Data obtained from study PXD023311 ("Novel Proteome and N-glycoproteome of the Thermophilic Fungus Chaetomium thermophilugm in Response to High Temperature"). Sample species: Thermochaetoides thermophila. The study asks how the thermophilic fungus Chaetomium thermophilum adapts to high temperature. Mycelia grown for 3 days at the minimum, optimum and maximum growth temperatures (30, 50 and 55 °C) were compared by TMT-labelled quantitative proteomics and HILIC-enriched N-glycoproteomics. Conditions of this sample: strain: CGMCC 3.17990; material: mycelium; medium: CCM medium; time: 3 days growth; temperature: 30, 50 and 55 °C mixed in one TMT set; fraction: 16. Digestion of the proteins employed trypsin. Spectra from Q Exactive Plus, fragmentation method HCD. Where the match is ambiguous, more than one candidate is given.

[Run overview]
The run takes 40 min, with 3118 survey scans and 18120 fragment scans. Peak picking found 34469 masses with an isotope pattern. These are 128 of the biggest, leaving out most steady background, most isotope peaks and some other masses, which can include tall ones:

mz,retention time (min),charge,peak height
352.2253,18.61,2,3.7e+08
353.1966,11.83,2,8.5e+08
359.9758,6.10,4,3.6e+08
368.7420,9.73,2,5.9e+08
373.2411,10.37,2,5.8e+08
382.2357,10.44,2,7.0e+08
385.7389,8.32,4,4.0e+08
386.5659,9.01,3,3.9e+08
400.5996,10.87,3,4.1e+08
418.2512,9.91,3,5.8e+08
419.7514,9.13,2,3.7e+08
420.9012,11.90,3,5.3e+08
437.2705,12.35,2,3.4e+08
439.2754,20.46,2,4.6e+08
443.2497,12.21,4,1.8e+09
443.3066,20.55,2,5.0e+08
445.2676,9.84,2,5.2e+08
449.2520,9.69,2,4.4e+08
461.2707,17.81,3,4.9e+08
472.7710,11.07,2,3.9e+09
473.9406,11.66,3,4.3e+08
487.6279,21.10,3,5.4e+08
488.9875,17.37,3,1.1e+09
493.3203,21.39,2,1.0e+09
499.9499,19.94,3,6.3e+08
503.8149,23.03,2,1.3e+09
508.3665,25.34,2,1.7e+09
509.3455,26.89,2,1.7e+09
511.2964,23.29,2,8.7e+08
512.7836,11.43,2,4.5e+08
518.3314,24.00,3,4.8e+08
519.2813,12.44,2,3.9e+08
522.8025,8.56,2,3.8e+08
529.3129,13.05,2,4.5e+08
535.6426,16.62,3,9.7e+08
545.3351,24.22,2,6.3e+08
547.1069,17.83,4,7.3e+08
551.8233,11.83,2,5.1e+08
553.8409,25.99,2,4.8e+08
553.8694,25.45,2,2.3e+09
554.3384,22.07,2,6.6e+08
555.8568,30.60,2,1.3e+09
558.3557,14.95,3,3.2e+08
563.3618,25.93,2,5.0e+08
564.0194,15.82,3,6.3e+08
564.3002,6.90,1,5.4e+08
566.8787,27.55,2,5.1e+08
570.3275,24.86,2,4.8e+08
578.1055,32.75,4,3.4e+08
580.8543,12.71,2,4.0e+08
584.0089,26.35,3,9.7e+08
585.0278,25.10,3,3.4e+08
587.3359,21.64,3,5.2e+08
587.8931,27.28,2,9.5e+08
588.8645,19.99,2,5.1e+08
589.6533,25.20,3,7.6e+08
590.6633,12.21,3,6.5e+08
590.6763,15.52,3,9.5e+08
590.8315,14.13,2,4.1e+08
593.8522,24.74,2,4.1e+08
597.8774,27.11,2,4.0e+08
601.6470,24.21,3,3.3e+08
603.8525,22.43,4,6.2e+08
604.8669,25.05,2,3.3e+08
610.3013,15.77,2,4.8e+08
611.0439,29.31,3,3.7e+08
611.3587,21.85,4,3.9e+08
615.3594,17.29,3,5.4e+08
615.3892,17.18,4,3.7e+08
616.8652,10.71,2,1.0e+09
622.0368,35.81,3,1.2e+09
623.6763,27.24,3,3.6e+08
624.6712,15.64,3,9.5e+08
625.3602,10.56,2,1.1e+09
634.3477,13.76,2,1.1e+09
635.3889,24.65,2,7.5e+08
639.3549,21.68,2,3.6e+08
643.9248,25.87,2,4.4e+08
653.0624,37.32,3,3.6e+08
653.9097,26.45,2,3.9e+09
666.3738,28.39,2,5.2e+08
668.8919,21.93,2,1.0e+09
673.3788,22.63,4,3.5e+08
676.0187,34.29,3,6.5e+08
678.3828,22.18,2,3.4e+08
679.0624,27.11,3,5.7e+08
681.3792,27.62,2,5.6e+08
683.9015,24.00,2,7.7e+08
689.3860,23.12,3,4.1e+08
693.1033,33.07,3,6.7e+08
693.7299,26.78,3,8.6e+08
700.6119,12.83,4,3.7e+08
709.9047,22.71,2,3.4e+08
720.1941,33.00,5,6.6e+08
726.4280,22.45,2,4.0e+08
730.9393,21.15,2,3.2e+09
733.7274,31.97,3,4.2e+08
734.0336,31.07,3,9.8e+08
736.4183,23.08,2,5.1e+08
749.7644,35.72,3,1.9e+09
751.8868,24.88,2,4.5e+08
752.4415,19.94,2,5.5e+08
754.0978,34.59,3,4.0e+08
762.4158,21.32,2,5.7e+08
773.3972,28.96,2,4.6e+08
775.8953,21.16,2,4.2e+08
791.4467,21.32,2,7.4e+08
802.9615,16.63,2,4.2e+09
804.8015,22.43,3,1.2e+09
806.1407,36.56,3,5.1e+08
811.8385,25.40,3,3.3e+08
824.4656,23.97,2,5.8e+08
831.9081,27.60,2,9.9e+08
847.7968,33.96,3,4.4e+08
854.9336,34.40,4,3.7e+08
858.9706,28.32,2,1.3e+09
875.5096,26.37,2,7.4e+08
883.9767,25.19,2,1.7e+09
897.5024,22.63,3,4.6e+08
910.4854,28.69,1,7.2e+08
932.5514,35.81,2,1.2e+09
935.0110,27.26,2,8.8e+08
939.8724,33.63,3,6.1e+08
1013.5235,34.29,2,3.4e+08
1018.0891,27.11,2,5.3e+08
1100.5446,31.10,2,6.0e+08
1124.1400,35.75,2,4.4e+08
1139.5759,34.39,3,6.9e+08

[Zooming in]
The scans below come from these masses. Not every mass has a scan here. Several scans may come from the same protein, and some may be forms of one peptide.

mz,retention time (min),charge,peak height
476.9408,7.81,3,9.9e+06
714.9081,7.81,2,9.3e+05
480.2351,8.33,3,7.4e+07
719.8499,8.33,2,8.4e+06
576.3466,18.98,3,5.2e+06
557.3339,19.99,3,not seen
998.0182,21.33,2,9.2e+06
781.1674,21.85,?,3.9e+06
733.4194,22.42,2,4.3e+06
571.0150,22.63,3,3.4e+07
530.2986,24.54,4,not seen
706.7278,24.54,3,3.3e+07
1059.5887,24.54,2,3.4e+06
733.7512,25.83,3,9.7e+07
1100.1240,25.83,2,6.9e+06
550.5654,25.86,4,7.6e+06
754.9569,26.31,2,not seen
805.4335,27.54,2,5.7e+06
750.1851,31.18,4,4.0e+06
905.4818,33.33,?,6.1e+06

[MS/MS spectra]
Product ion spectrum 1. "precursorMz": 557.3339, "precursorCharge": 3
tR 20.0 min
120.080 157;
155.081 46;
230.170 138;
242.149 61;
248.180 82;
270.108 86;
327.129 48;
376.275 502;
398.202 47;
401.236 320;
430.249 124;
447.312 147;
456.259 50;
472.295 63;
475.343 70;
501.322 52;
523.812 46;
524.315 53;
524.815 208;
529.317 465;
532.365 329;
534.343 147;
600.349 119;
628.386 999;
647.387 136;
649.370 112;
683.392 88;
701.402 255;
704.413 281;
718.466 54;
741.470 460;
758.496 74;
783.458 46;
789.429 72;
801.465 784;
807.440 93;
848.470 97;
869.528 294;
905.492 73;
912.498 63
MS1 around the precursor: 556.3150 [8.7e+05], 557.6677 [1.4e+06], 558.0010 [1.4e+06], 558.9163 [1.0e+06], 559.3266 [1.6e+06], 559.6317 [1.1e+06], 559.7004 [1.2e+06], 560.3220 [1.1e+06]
Fragment ions: 155.081 internal PG, 230.170 tag ion, 242.149 internal LQ, 270.108 internal PGD, 327.129 internal PGDG, 376.275 y1, 401.236 y6 2+, 430.249 b2, 456.259 y7-H2O 2+, 475.343 y2, 501.322 a3, 529.317 b3, 532.365 y3, 628.386 b4, 647.387 y4, 704.413 y5, 741.470 b5, 783.458 y6-H2O, 801.465 y6, 869.528 b6, 912.498 y7-NH3
Best hit: [TMT6plex]-AEVVLQPGDGVK[TMT6plex]
Estimated confidence: very high
Source protein: Uncharacterized protein (CTHT_0057700, G0SCL9, Chaetomium thermophilum)

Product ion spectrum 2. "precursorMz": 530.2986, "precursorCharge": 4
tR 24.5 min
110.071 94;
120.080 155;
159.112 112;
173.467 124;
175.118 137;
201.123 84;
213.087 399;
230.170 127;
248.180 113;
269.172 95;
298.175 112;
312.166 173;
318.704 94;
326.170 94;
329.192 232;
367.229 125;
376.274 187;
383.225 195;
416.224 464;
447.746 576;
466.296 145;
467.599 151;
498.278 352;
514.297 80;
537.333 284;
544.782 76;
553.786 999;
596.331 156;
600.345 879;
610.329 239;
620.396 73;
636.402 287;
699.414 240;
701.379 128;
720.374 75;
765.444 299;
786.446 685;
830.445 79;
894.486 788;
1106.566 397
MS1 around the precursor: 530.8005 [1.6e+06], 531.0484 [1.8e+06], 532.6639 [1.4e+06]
Fragment ions: 110.071 immonium H, 175.118 y1, 201.123 internal IS, 213.087 internal PD, 230.170 tag ion, 269.172 b3 2+, 298.175 internal ISP, 312.166 y3-NH3, 318.704 b4 2+, 326.170 internal PDI, 329.192 y3, 367.229 b1, 383.225 b5 2+, 416.224 y4, 447.746 b6 2+, 466.296 b2, 537.333 b3, 544.782 b8-H2O 2+, 553.786 b8 2+, 600.345 y6, 610.329 b9 2+, 636.402 b4, 699.414 y7, 701.379 b11-H2O 2+, 765.444 b5, 786.446 y8, 894.486 b6, 1106.566 b8
Best hit: [TMT6plex]-HVAVEEPDIISVAISPGR
Estimated confidence: very high
Source protein: Uncharacterized protein (CTHT_0012340, G0S149, Chaetomium thermophilum)

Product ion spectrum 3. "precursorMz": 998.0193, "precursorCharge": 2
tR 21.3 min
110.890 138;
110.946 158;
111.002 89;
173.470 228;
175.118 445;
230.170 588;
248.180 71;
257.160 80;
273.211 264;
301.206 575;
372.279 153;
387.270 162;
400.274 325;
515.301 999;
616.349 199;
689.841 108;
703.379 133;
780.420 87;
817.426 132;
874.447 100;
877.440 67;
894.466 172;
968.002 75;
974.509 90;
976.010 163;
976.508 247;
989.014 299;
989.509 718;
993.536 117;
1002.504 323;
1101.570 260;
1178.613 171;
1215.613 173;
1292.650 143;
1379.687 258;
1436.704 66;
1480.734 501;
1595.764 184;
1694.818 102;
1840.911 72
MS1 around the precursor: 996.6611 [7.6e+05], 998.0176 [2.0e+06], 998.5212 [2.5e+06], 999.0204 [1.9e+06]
Fragment ions: 175.118 y1, 230.170 tag ion, 257.160 y2-NH3, 273.211 a1, 301.206 b1, 372.279 a2, 387.270 y3, 400.274 b2, 515.301 b3, 616.349 b4, 703.379 b5, 780.420 y6, 817.426 b6, 874.447 b7, 877.440 y7-NH3, 894.466 y7, 974.509 a8, 976.508 y8-NH3, 989.014 prec-H2O 2+, 989.509 prec-NH3 2+, 993.536 y8, 1002.504 b8, 1101.570 b9, 1178.613 y10, 1215.613 b10, 1292.650 y11, 1379.687 y12, 1480.734 y13, 1595.764 y14, 1694.818 y15
Best hit: [TMT6plex]-AVDTSNGQVNYTELVR
Estimated confidence: very high
Source protein: Calmodulin (CTHT_0036700, G0S7L0, Chaetomium thermophilum)

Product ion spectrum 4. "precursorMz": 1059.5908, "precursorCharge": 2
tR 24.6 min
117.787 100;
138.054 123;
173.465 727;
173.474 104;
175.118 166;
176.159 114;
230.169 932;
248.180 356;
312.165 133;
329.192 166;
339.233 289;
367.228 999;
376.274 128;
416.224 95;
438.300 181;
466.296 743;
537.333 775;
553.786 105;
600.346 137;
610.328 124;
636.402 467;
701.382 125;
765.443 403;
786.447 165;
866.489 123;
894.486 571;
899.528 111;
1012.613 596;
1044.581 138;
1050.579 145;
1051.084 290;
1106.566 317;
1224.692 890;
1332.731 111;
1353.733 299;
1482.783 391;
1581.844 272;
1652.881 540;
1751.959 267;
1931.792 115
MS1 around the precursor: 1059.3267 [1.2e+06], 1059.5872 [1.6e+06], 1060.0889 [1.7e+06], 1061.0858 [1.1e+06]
Same neutral mass as scan 2, at another charge and at about the same time. Shared peaks include that scan's b6, b8, b9 2+, y1, y3, y4, y6 and y8.
Fragment ions: 175.118 y1, 230.169 tag ion, 312.165 y3-NH3, 329.192 y3, 339.233 a1, 367.228 b1, 416.224 y4, 438.300 a2, 466.296 b2, 537.333 b3, 600.346 y6, 610.328 b9 2+, 636.402 b4, 701.382 b11-H2O 2+, 765.443 b5, 786.447 y8, 866.489 a6, 894.486 b6, 899.528 y9, 1012.613 y10, 1050.579 prec-H2O 2+, 1051.084 prec-NH3 2+, 1106.566 b8, 1224.692 y12, 1332.731 b10, 1353.733 y13, 1482.783 y14, 1581.844 y15, 1652.881 y16, 1751.959 y17
Best hit: [TMT6plex]-HVAVEEPDIISVAISPGR
Estimated confidence: very high
Source protein: Uncharacterized protein (CTHT_0012340, G0S149, Chaetomium thermophilum)

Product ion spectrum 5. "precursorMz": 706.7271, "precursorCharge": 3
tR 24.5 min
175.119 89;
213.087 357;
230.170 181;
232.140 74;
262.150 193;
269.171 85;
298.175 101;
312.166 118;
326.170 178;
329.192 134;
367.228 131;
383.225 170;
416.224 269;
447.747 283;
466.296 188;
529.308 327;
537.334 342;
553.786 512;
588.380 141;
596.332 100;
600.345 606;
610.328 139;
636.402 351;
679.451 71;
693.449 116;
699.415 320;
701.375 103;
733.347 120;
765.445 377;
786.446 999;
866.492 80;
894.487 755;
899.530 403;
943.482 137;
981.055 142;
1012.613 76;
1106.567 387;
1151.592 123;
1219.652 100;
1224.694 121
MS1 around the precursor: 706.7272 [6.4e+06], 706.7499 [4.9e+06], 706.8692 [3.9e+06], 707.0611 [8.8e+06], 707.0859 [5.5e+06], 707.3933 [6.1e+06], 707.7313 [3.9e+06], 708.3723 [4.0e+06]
Same neutral mass as scan 2, in a different charge state and at about the same time. Recurring here: that scan's b8 2+, b9 2+, y1, y3, y4, y6, y7 and y8.
Fragment ions: 175.119 y1, 213.087 internal PD, 230.170 tag ion, 232.140 y2, 269.171 b3 2+, 298.175 internal ISP, 312.166 y3-NH3, 326.170 internal PDI, 329.192 y3, 367.228 b1, 383.225 b5 2+, 416.224 y4, 447.747 b6 2+, 466.296 b2, 529.308 y5, 537.334 b3, 553.786 b8 2+, 600.345 y6, 610.328 b9 2+, 636.402 b4, 699.415 y7, 701.375 b11-H2O 2+, 765.445 b5, 786.446 y8, 866.492 a6, 894.487 b6, 899.530 y9, 1012.613 y10, 1106.567 b8, 1219.652 b9, 1224.694 y12
Best hit: [TMT6plex]-HVAVEEPDIISVAISPGR
Estimated confidence: very high
Source protein: Uncharacterized protein (CTHT_0012340, G0S149, Chaetomium thermophilum)

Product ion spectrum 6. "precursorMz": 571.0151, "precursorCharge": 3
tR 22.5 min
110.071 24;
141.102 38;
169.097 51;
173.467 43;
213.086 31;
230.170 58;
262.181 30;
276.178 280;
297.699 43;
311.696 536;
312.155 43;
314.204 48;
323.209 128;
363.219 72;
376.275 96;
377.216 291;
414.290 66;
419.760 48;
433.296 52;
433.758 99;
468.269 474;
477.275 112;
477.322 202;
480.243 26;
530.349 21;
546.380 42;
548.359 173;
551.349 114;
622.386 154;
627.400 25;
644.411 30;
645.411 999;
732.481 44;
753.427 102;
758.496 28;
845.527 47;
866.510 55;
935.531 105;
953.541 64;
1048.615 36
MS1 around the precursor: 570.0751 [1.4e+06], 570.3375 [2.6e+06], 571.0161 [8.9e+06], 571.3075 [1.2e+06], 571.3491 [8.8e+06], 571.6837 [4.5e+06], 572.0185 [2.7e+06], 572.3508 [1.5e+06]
Fragment ions: 110.071 immonium H, 141.102 internal PA-CO, 169.097 internal PA, 230.170 tag ion, 276.178 b3 2+, 311.696 b4 2+, 314.204 y4-H2O 2+, 323.209 y4 2+, 376.275 y1, 377.216 b5 2+, 414.290 b2, 433.758 b6 2+, 468.269 b7-H2O 2+, 477.275 b7 2+, 477.322 y2, 530.349 y3-H2O, 548.359 y3, 551.349 b3, 622.386 b4, 627.400 y4-H2O, 645.411 y4, 753.427 b5, 758.496 y5, 845.527 y6, 866.510 b6, 935.531 b7-H2O, 953.541 b7, 1048.615 b8-H2O
Best hit: [TMT6plex]-LAHAMLSIPATK[TMT6plex]
Estimated confidence: very high
Source protein: Chorismate synthase (CTHT_0015480, G0S202, Chaetomium thermophilum)

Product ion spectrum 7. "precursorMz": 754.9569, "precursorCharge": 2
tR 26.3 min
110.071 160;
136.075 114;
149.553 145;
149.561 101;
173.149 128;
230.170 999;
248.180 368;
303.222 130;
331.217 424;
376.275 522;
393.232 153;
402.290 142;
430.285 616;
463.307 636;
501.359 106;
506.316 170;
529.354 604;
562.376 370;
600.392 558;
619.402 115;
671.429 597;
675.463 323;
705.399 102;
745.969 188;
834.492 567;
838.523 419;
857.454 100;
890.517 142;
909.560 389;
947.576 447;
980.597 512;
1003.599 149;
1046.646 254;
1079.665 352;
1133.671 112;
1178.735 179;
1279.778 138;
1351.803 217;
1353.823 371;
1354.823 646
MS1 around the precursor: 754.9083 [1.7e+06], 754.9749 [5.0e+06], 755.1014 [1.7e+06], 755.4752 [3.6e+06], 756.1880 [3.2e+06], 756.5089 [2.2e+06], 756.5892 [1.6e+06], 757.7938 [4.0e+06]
Fragment ions: 136.075 immonium Y, 230.170 tag ion, 376.275 y1, 393.232 b1, 506.316 b2, 619.402 b3, 834.492 b5, 890.517 y6, 947.576 b6, 1003.599 y7
Best hit: [TMT6plex]-YILTNLGEK[TMT6plex]
Estimated confidence: very high
Source protein: Calmodulin (CTHT_0036700, G0S7L0, Chaetomium thermophilum)
Further peaks fit a co-eluting peptide: [TMT6plex]-TVVAAYLVSK[TMT6plex] (2+, m/z 754.98): 430.285 b2, 463.307 y2, 529.354 b3, 562.376 y3, 600.392 b4, 671.429 b5, 675.463 y4, 838.523 y5, 909.560 y6, 980.597 y7, 1046.646 b8, 1079.665 y8, 1133.671 b9, 1178.735 y9

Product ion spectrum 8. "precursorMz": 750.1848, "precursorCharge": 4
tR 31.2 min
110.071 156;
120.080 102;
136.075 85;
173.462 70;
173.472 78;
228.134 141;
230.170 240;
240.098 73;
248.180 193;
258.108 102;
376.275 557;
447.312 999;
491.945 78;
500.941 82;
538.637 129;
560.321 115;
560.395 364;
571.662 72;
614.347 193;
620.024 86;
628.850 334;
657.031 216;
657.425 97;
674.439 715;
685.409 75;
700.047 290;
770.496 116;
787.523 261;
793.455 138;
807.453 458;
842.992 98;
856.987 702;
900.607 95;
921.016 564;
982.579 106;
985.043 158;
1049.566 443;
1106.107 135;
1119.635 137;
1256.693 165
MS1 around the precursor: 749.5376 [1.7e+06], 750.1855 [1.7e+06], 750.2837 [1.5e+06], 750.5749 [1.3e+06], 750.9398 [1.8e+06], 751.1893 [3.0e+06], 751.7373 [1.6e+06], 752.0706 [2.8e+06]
Fragment ions: 110.071 immonium H, 120.080 immonium F, 228.134 internal VQ, 230.170 tag ion, 240.098 internal QE-H2O, 258.108 internal QE, 376.275 y1, 447.312 y2, 500.941 b11 3+, 538.637 b12 3+, 560.321 b8 2+, 560.395 y3, 571.662 b13 3+, 614.347 b14 3+, 628.850 b9 2+, 657.031 b15 3+, 674.439 y4, 700.047 b16 3+, 770.496 y5-NH3, 787.523 y5, 807.453 b12 2+, 856.987 b13 2+, 900.607 y6, 921.016 b14 2+, 982.579 b7, 985.043 b15 2+, 1049.566 b16 2+, 1106.107 b17 2+, 1119.635 b8, 1256.693 b9
Best hit: [TMT6plex]-PATLQIEHHPFLVQQELLNLAK[TMT6plex]
Estimated confidence: very high
Source protein: NAD(P)H-dependent D-xylose reductase-like protein (CTHT_0056950, G0SCE7, Chaetomium thermophilum)

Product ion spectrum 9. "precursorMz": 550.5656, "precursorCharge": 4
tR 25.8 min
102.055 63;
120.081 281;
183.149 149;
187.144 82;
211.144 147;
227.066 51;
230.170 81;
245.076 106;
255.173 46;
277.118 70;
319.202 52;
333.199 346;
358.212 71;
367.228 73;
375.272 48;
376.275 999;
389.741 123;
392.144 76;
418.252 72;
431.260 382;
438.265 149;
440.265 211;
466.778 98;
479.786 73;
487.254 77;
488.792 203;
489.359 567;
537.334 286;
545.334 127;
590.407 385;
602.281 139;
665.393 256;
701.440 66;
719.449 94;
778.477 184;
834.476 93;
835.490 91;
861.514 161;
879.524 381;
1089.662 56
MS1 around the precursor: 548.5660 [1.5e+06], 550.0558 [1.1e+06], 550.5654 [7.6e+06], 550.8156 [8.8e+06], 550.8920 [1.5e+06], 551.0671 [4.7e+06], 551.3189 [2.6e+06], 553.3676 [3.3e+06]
Fragment ions: 102.055 immonium E, 120.081 immonium F, 183.149 internal PL-CO, 211.144 internal PL, 227.066 internal ED-H2O, 230.170 tag ion, 245.076 internal ED, 277.118 internal FE, 333.199 b4 2+, 358.212 internal PLF, 367.228 b1, 376.275 y1, 389.741 b5 2+, 392.144 internal FED, 431.260 b6-H2O 2+, 438.265 b2, 440.265 b6 2+, 479.786 b7-H2O 2+, 487.254 internal PLFE, 488.792 b7 2+, 489.359 y2, 537.334 b3, 545.334 b8 2+, 590.407 y3, 602.281 internal PLFED, 665.393 b4, 701.440 y4-H2O, 719.449 y4, 778.477 b5, 834.476 y5, 861.514 b6-H2O, 879.524 b6, 1089.662 b8
Best hit: [TMT6plex]-HAVQLTPLFEDETIK[TMT6plex]
Estimated confidence: very high
Source protein: NAD(P)H-dependent D-xylose reductase-like protein (CTHT_0056950, G0SCE7, Chaetomium thermophilum)

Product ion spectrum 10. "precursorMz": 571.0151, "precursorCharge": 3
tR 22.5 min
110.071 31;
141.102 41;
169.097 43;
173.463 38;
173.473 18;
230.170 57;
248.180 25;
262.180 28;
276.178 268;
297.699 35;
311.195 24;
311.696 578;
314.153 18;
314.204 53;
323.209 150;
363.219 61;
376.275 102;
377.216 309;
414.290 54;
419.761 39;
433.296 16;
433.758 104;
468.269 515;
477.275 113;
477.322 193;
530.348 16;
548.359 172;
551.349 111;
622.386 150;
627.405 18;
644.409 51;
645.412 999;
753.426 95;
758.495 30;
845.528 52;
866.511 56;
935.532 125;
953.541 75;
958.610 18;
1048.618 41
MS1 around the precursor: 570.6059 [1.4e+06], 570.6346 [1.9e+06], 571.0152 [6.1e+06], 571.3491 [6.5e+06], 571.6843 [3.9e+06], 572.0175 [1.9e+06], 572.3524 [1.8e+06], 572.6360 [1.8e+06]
Same precursor as scan 6 and at about the same time. Recurring here: that scan's b7 2+, y1, y2, y3, y4, y4 2+, y5 and y6.
Fragment ions: 110.071 immonium H, 141.102 internal PA-CO, 169.097 internal PA, 230.170 tag ion, 276.178 b3 2+, 311.696 b4 2+, 314.204 y4-H2O 2+, 323.209 y4 2+, 376.275 y1, 377.216 b5 2+, 414.290 b2, 433.758 b6 2+, 468.269 b7-H2O 2+, 477.275 b7 2+, 477.322 y2, 530.348 y3-H2O, 548.359 y3, 551.349 b3, 622.386 b4, 627.405 y4-H2O, 645.412 y4, 753.426 b5, 758.495 y5, 845.528 y6, 866.511 b6, 935.532 b7-H2O, 953.541 b7, 958.610 y7, 1048.618 b8-H2O
Best hit: [TMT6plex]-LAHAMLSIPATK[TMT6plex]
Estimated confidence: very high
Source protein: Chorismate synthase (CTHT_0015480, G0S202, Chaetomium thermophilum)

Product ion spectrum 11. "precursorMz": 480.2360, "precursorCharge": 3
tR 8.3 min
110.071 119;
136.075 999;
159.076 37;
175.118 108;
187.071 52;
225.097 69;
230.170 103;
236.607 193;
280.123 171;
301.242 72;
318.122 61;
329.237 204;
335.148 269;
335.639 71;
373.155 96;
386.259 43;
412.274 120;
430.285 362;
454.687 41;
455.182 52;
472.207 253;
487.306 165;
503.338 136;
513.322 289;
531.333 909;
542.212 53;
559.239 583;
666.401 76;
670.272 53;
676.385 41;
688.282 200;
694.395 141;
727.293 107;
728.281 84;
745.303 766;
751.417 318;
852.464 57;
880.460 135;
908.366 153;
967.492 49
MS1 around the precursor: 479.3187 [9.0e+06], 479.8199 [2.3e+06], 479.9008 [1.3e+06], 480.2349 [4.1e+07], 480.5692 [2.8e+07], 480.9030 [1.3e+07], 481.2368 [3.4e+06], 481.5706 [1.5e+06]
Fragment ions: 110.071 immonium H, 136.075 immonium Y, 159.076 internal GE-CO, 175.118 y1, 187.071 internal GE, 225.097 internal SH, 230.170 tag ion, 236.607 y3 2+, 280.123 y4 2+, 301.242 a1, 318.122 y2-NH3, 329.237 b1, 335.148 y2, 335.639 y5-H2O 2+, 373.155 y6 2+, 412.274 b2-H2O, 430.285 b2, 454.687 y7 2+, 455.182 y3-NH3, 472.207 y3, 503.338 a3, 513.322 b3-H2O, 531.333 b3, 542.212 y4-NH3, 559.239 y4, 666.401 a4, 670.272 y5-H2O, 676.385 b4-H2O, 688.282 y5, 694.395 b4, 727.293 y6-H2O, 728.281 y6-NH3, 745.303 y6, 751.417 b5, 852.464 a6, 880.460 b6, 908.366 y7, 967.492 b7
Best hit: [TMT6plex]-VTTYGESHC[Carbamidomethyl]R
Estimated confidence: very high
Source protein: Chorismate synthase (CTHT_0015480, G0S202, Chaetomium thermophilum)

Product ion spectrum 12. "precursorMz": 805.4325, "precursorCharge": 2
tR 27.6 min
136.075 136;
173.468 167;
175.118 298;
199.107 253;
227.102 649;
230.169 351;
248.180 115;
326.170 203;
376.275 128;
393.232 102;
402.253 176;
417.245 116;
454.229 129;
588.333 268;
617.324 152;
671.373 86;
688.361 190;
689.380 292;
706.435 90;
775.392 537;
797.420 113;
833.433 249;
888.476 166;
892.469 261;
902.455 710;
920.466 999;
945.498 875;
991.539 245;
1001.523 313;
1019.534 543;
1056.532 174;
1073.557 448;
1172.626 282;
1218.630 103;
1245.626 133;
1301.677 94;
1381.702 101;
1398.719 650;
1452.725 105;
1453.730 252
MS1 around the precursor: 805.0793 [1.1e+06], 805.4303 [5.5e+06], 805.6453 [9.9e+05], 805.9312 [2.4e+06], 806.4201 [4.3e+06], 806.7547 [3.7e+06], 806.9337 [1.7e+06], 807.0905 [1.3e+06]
Fragment ions: 136.075 immonium Y, 175.118 y1, 230.169 tag ion, 393.232 b1
Best hit: [TMT6plex]-YLQNVMNETLR
Estimated confidence: very low
Other contenders: [TMT6plex]-LYRDTSQGERR, very low
Different peptides fit this precursor.
Source protein: Uncharacterized protein (CTHT_0057700, G0SCL9, Chaetomium thermophilum), if the peptide is right
Further peaks fit a co-eluting peptide: [TMT6plex]-TAWTSGSVPEVQGLSAAELER (3+, m/z 806.42): 402.253 b2, 417.245 y3, 588.333 b3, 617.324 y5, 688.361 y6, 689.380 b4, 775.392 y7, 833.433 b6, 888.476 y8, 920.466 b7, 945.498 y9, 1019.534 b8, 1073.557 y10, 1172.626 y11, 1245.626 b10, 1301.677 y12, 1398.719 y13

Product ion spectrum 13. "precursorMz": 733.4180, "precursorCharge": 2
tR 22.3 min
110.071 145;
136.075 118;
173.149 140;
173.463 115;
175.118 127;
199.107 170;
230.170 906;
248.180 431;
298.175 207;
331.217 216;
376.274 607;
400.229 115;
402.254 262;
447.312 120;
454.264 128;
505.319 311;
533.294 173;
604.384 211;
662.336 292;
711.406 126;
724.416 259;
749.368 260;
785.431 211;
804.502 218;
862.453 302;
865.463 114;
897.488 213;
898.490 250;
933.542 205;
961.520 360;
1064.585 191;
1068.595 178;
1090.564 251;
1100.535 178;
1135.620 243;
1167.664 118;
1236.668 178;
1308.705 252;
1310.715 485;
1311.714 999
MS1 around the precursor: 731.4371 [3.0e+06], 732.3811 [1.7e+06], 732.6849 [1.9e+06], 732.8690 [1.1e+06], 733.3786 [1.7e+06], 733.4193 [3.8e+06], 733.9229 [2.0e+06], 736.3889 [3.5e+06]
Fragment ions: 230.170 tag ion, 331.217 b1, 376.274 y1, 402.254 b2, 505.319 y2, 533.294 b3, 604.384 y3, 662.336 b4, 724.416 prec-H2O 2+, 749.368 b5, 804.502 y5, 862.453 b6, 933.542 y6, 961.520 b7, 1064.585 y7, 1090.564 b8, 1135.620 y8
Best hit: [TMT6plex]-TAMESLVEK[TMT6plex]
Estimated confidence: very high
Source protein: NAD(P)H-dependent D-xylose reductase-like protein (CTHT_0056950, G0SCE7, Chaetomium thermophilum)

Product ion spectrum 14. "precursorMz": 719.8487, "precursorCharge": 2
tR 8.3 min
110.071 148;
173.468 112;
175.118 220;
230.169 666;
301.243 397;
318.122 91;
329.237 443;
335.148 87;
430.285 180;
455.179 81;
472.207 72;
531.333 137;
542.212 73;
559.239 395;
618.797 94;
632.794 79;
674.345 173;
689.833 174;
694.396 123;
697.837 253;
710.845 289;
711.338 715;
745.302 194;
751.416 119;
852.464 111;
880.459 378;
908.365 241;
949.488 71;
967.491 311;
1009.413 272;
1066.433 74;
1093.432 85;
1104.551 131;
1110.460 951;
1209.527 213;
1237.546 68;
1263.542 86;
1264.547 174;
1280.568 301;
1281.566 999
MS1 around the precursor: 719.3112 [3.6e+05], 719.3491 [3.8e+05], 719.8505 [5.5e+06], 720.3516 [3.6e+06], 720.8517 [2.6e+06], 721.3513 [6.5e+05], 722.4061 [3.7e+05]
The same neutral mass as scan 11, at another charge and at about the same time. Shared peaks include scan 11's b6, b7, y1, y2, y3, y4, y6 and y7.
Fragment ions: 110.071 immonium H, 175.118 y1, 230.169 tag ion, 301.243 a1, 318.122 y2-NH3, 329.237 b1, 335.148 y2, 430.285 b2, 455.179 y3-NH3, 472.207 y3, 531.333 b3, 542.212 y4-NH3, 559.239 y4, 632.794 b9 2+, 694.396 b4, 710.845 prec-H2O 2+, 711.338 prec-NH3 2+, 745.302 y6, 751.416 b5, 852.464 a6, 880.459 b6, 908.365 y7, 949.488 b7-H2O, 967.491 b7, 1009.413 y8, 1093.432 y9-NH3, 1104.551 b8, 1110.460 y9
Best hit: [TMT6plex]-VTTYGESHC[Carbamidomethyl]R
Estimated confidence: very high
Source protein: Chorismate synthase (CTHT_0015480, G0S202, Chaetomium thermophilum)

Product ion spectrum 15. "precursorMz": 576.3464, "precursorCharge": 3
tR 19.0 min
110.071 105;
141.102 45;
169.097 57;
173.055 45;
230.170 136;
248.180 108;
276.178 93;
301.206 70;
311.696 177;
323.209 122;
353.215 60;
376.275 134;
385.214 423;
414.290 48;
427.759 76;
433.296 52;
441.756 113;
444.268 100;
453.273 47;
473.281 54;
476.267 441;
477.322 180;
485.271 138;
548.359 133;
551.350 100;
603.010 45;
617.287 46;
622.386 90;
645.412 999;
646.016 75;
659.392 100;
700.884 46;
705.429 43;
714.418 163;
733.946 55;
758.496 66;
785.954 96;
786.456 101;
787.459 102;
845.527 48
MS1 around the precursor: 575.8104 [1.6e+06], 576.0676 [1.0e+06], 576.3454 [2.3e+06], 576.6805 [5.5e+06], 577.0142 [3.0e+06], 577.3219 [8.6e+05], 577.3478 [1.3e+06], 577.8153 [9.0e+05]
Compared with scan 6, this peptide measures about 15.99 Da heavier. Shared peaks include that scan's b4 2+, y1, y2, y3, y4, y4 2+, y5 and y6. Moved by the same mass, divided by the ion's charge: scan 6's b5 2+ to 385.214, b6 2+ to 441.756, b7 2+ to 485.271.
Fragment ions: 110.071 immonium H, 141.102 internal PA-CO, 169.097 internal PA, 230.170 tag ion, 276.178 b3 2+, 311.696 b4 2+, 323.209 y4 2+, 376.275 y1, 385.214 b5 2+, 414.290 b2, 441.756 b6 2+, 476.267 b7-H2O 2+, 477.322 y2, 485.271 b7 2+, 548.359 y3, 551.350 b3, 622.386 b4, 645.412 y4, 758.496 y5, 845.527 y6
Best hit: [TMT6plex]-LAHAM[Oxidation]LSIPATK[TMT6plex]
Estimated confidence: very high
Source protein: Chorismate synthase (CTHT_0015480, G0S202, Chaetomium thermophilum)

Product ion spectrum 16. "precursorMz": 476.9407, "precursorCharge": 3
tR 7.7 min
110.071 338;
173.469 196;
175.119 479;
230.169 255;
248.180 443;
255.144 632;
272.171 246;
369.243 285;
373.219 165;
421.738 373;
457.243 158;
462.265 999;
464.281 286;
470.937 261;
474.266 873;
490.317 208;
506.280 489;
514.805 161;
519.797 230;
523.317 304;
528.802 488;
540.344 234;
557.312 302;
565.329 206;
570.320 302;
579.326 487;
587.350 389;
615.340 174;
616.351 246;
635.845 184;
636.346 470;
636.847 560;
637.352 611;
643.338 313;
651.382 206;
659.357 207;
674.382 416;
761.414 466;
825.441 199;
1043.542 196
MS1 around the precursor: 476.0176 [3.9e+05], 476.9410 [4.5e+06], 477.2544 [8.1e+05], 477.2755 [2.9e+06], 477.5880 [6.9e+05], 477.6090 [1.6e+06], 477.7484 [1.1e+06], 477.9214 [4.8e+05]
Fragment ions: 175.119 y1, 230.169 tag ion, 255.144 y2-NH3, 272.171 y2, 373.219 y3, 421.738 b6 2+, 457.243 y4-NH3, 470.937 prec-H2O 3+, 474.266 y4, 519.797 b8-H2O 2+, 523.317 b3-NH3, 528.802 b8 2+, 540.344 b3, 570.320 y5-NH3, 579.326 b9 2+, 587.350 y5, 651.382 b4-NH3, 674.382 y6, 761.414 y7, 825.441 b6-NH3, 1043.542 y10
Best hit: [TMT6plex]-RPGQSSITTPR
Estimated confidence: very high
Source protein: Chorismate synthase (CTHT_0015480, G0S202, Chaetomium thermophilum)

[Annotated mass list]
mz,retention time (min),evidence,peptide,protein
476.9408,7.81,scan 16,[TMT6plex]-RPGQSSITTPR,Chorismate synthase (G0S202)
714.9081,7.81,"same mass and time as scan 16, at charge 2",[TMT6plex]-RPGQSSITTPR,Chorismate synthase (G0S202)
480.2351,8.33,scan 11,[TMT6plex]-VTTYGESHC[Carbamidomethyl]R,Chorismate synthase (G0S202)
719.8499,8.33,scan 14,[TMT6plex]-VTTYGESHC[Carbamidomethyl]R,Chorismate synthase (G0S202)
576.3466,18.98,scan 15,[TMT6plex]-LAHAM[Oxidation]LSIPATK[TMT6plex],Chorismate synthase (G0S202)
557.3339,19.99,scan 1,[TMT6plex]-AEVVLQPGDGVK[TMT6plex],Uncharacterized protein (G0SCL9)
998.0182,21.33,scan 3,[TMT6plex]-AVDTSNGQVNYTELVR,Calmodulin (G0S7L0)
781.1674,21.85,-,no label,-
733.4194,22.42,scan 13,[TMT6plex]-TAMESLVEK[TMT6plex],NAD(P)H-dependent D-xylose reductase-like protein (G0SCE7)
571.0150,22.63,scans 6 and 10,[TMT6plex]-LAHAMLSIPATK[TMT6plex],Chorismate synthase (G0S202)
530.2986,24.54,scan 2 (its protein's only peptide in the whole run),[TMT6plex]-HVAVEEPDIISVAISPGR,Uncharacterized protein (G0S149) (rests on one peptide)
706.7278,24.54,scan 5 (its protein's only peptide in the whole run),[TMT6plex]-HVAVEEPDIISVAISPGR,Uncharacterized protein (G0S149) (rests on one peptide)
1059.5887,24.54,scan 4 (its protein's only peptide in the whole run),[TMT6plex]-HVAVEEPDIISVAISPGR,Uncharacterized protein (G0S149) (rests on one peptide)
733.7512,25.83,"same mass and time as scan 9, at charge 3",[TMT6plex]-HAVQLTPLFEDETIK[TMT6plex],NAD(P)H-dependent D-xylose reductase-like protein (G0SCE7)
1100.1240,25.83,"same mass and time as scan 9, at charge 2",[TMT6plex]-HAVQLTPLFEDETIK[TMT6plex],NAD(P)H-dependent D-xylose reductase-like protein (G0SCE7)
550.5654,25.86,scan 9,[TMT6plex]-HAVQLTPLFEDETIK[TMT6plex],NAD(P)H-dependent D-xylose reductase-like protein (G0SCE7)
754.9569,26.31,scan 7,[TMT6plex]-YILTNLGEK[TMT6plex],Calmodulin (G0S7L0)
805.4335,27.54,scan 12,[TMT6plex]-YLQNVMNETLR (only a guess),"Uncharacterized protein (G0SCL9), if the peptide is right"
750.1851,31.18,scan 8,[TMT6plex]-PATLQIEHHPFLVQQELLNLAK[TMT6plex],NAD(P)H-dependent D-xylose reductase-like protein (G0SCE7)
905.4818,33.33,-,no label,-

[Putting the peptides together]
- Scans 3 and 7: 2 peptides of Calmodulin (CTHT_0036700, G0S7L0, Chaetomium thermophilum). These scans cover residues 99-107 and 119-134 of its 139 residues.
- Scans 6, 10, 11, 14, 15 and 16: 3 peptides of Chorismate synthase (CTHT_0015480, G0S202, Chaetomium thermophilum). These scans cover residues 10-19, 47-57 and 251-262 of its 427 residues.
- Scans 8, 9 and 13: 3 peptides of NAD(P)H-dependent D-xylose reductase-like protein (CTHT_0056950, G0SCE7, Chaetomium thermophilum). These scans cover residues 152-160, 187-208 and 232-246 of its 325 residues.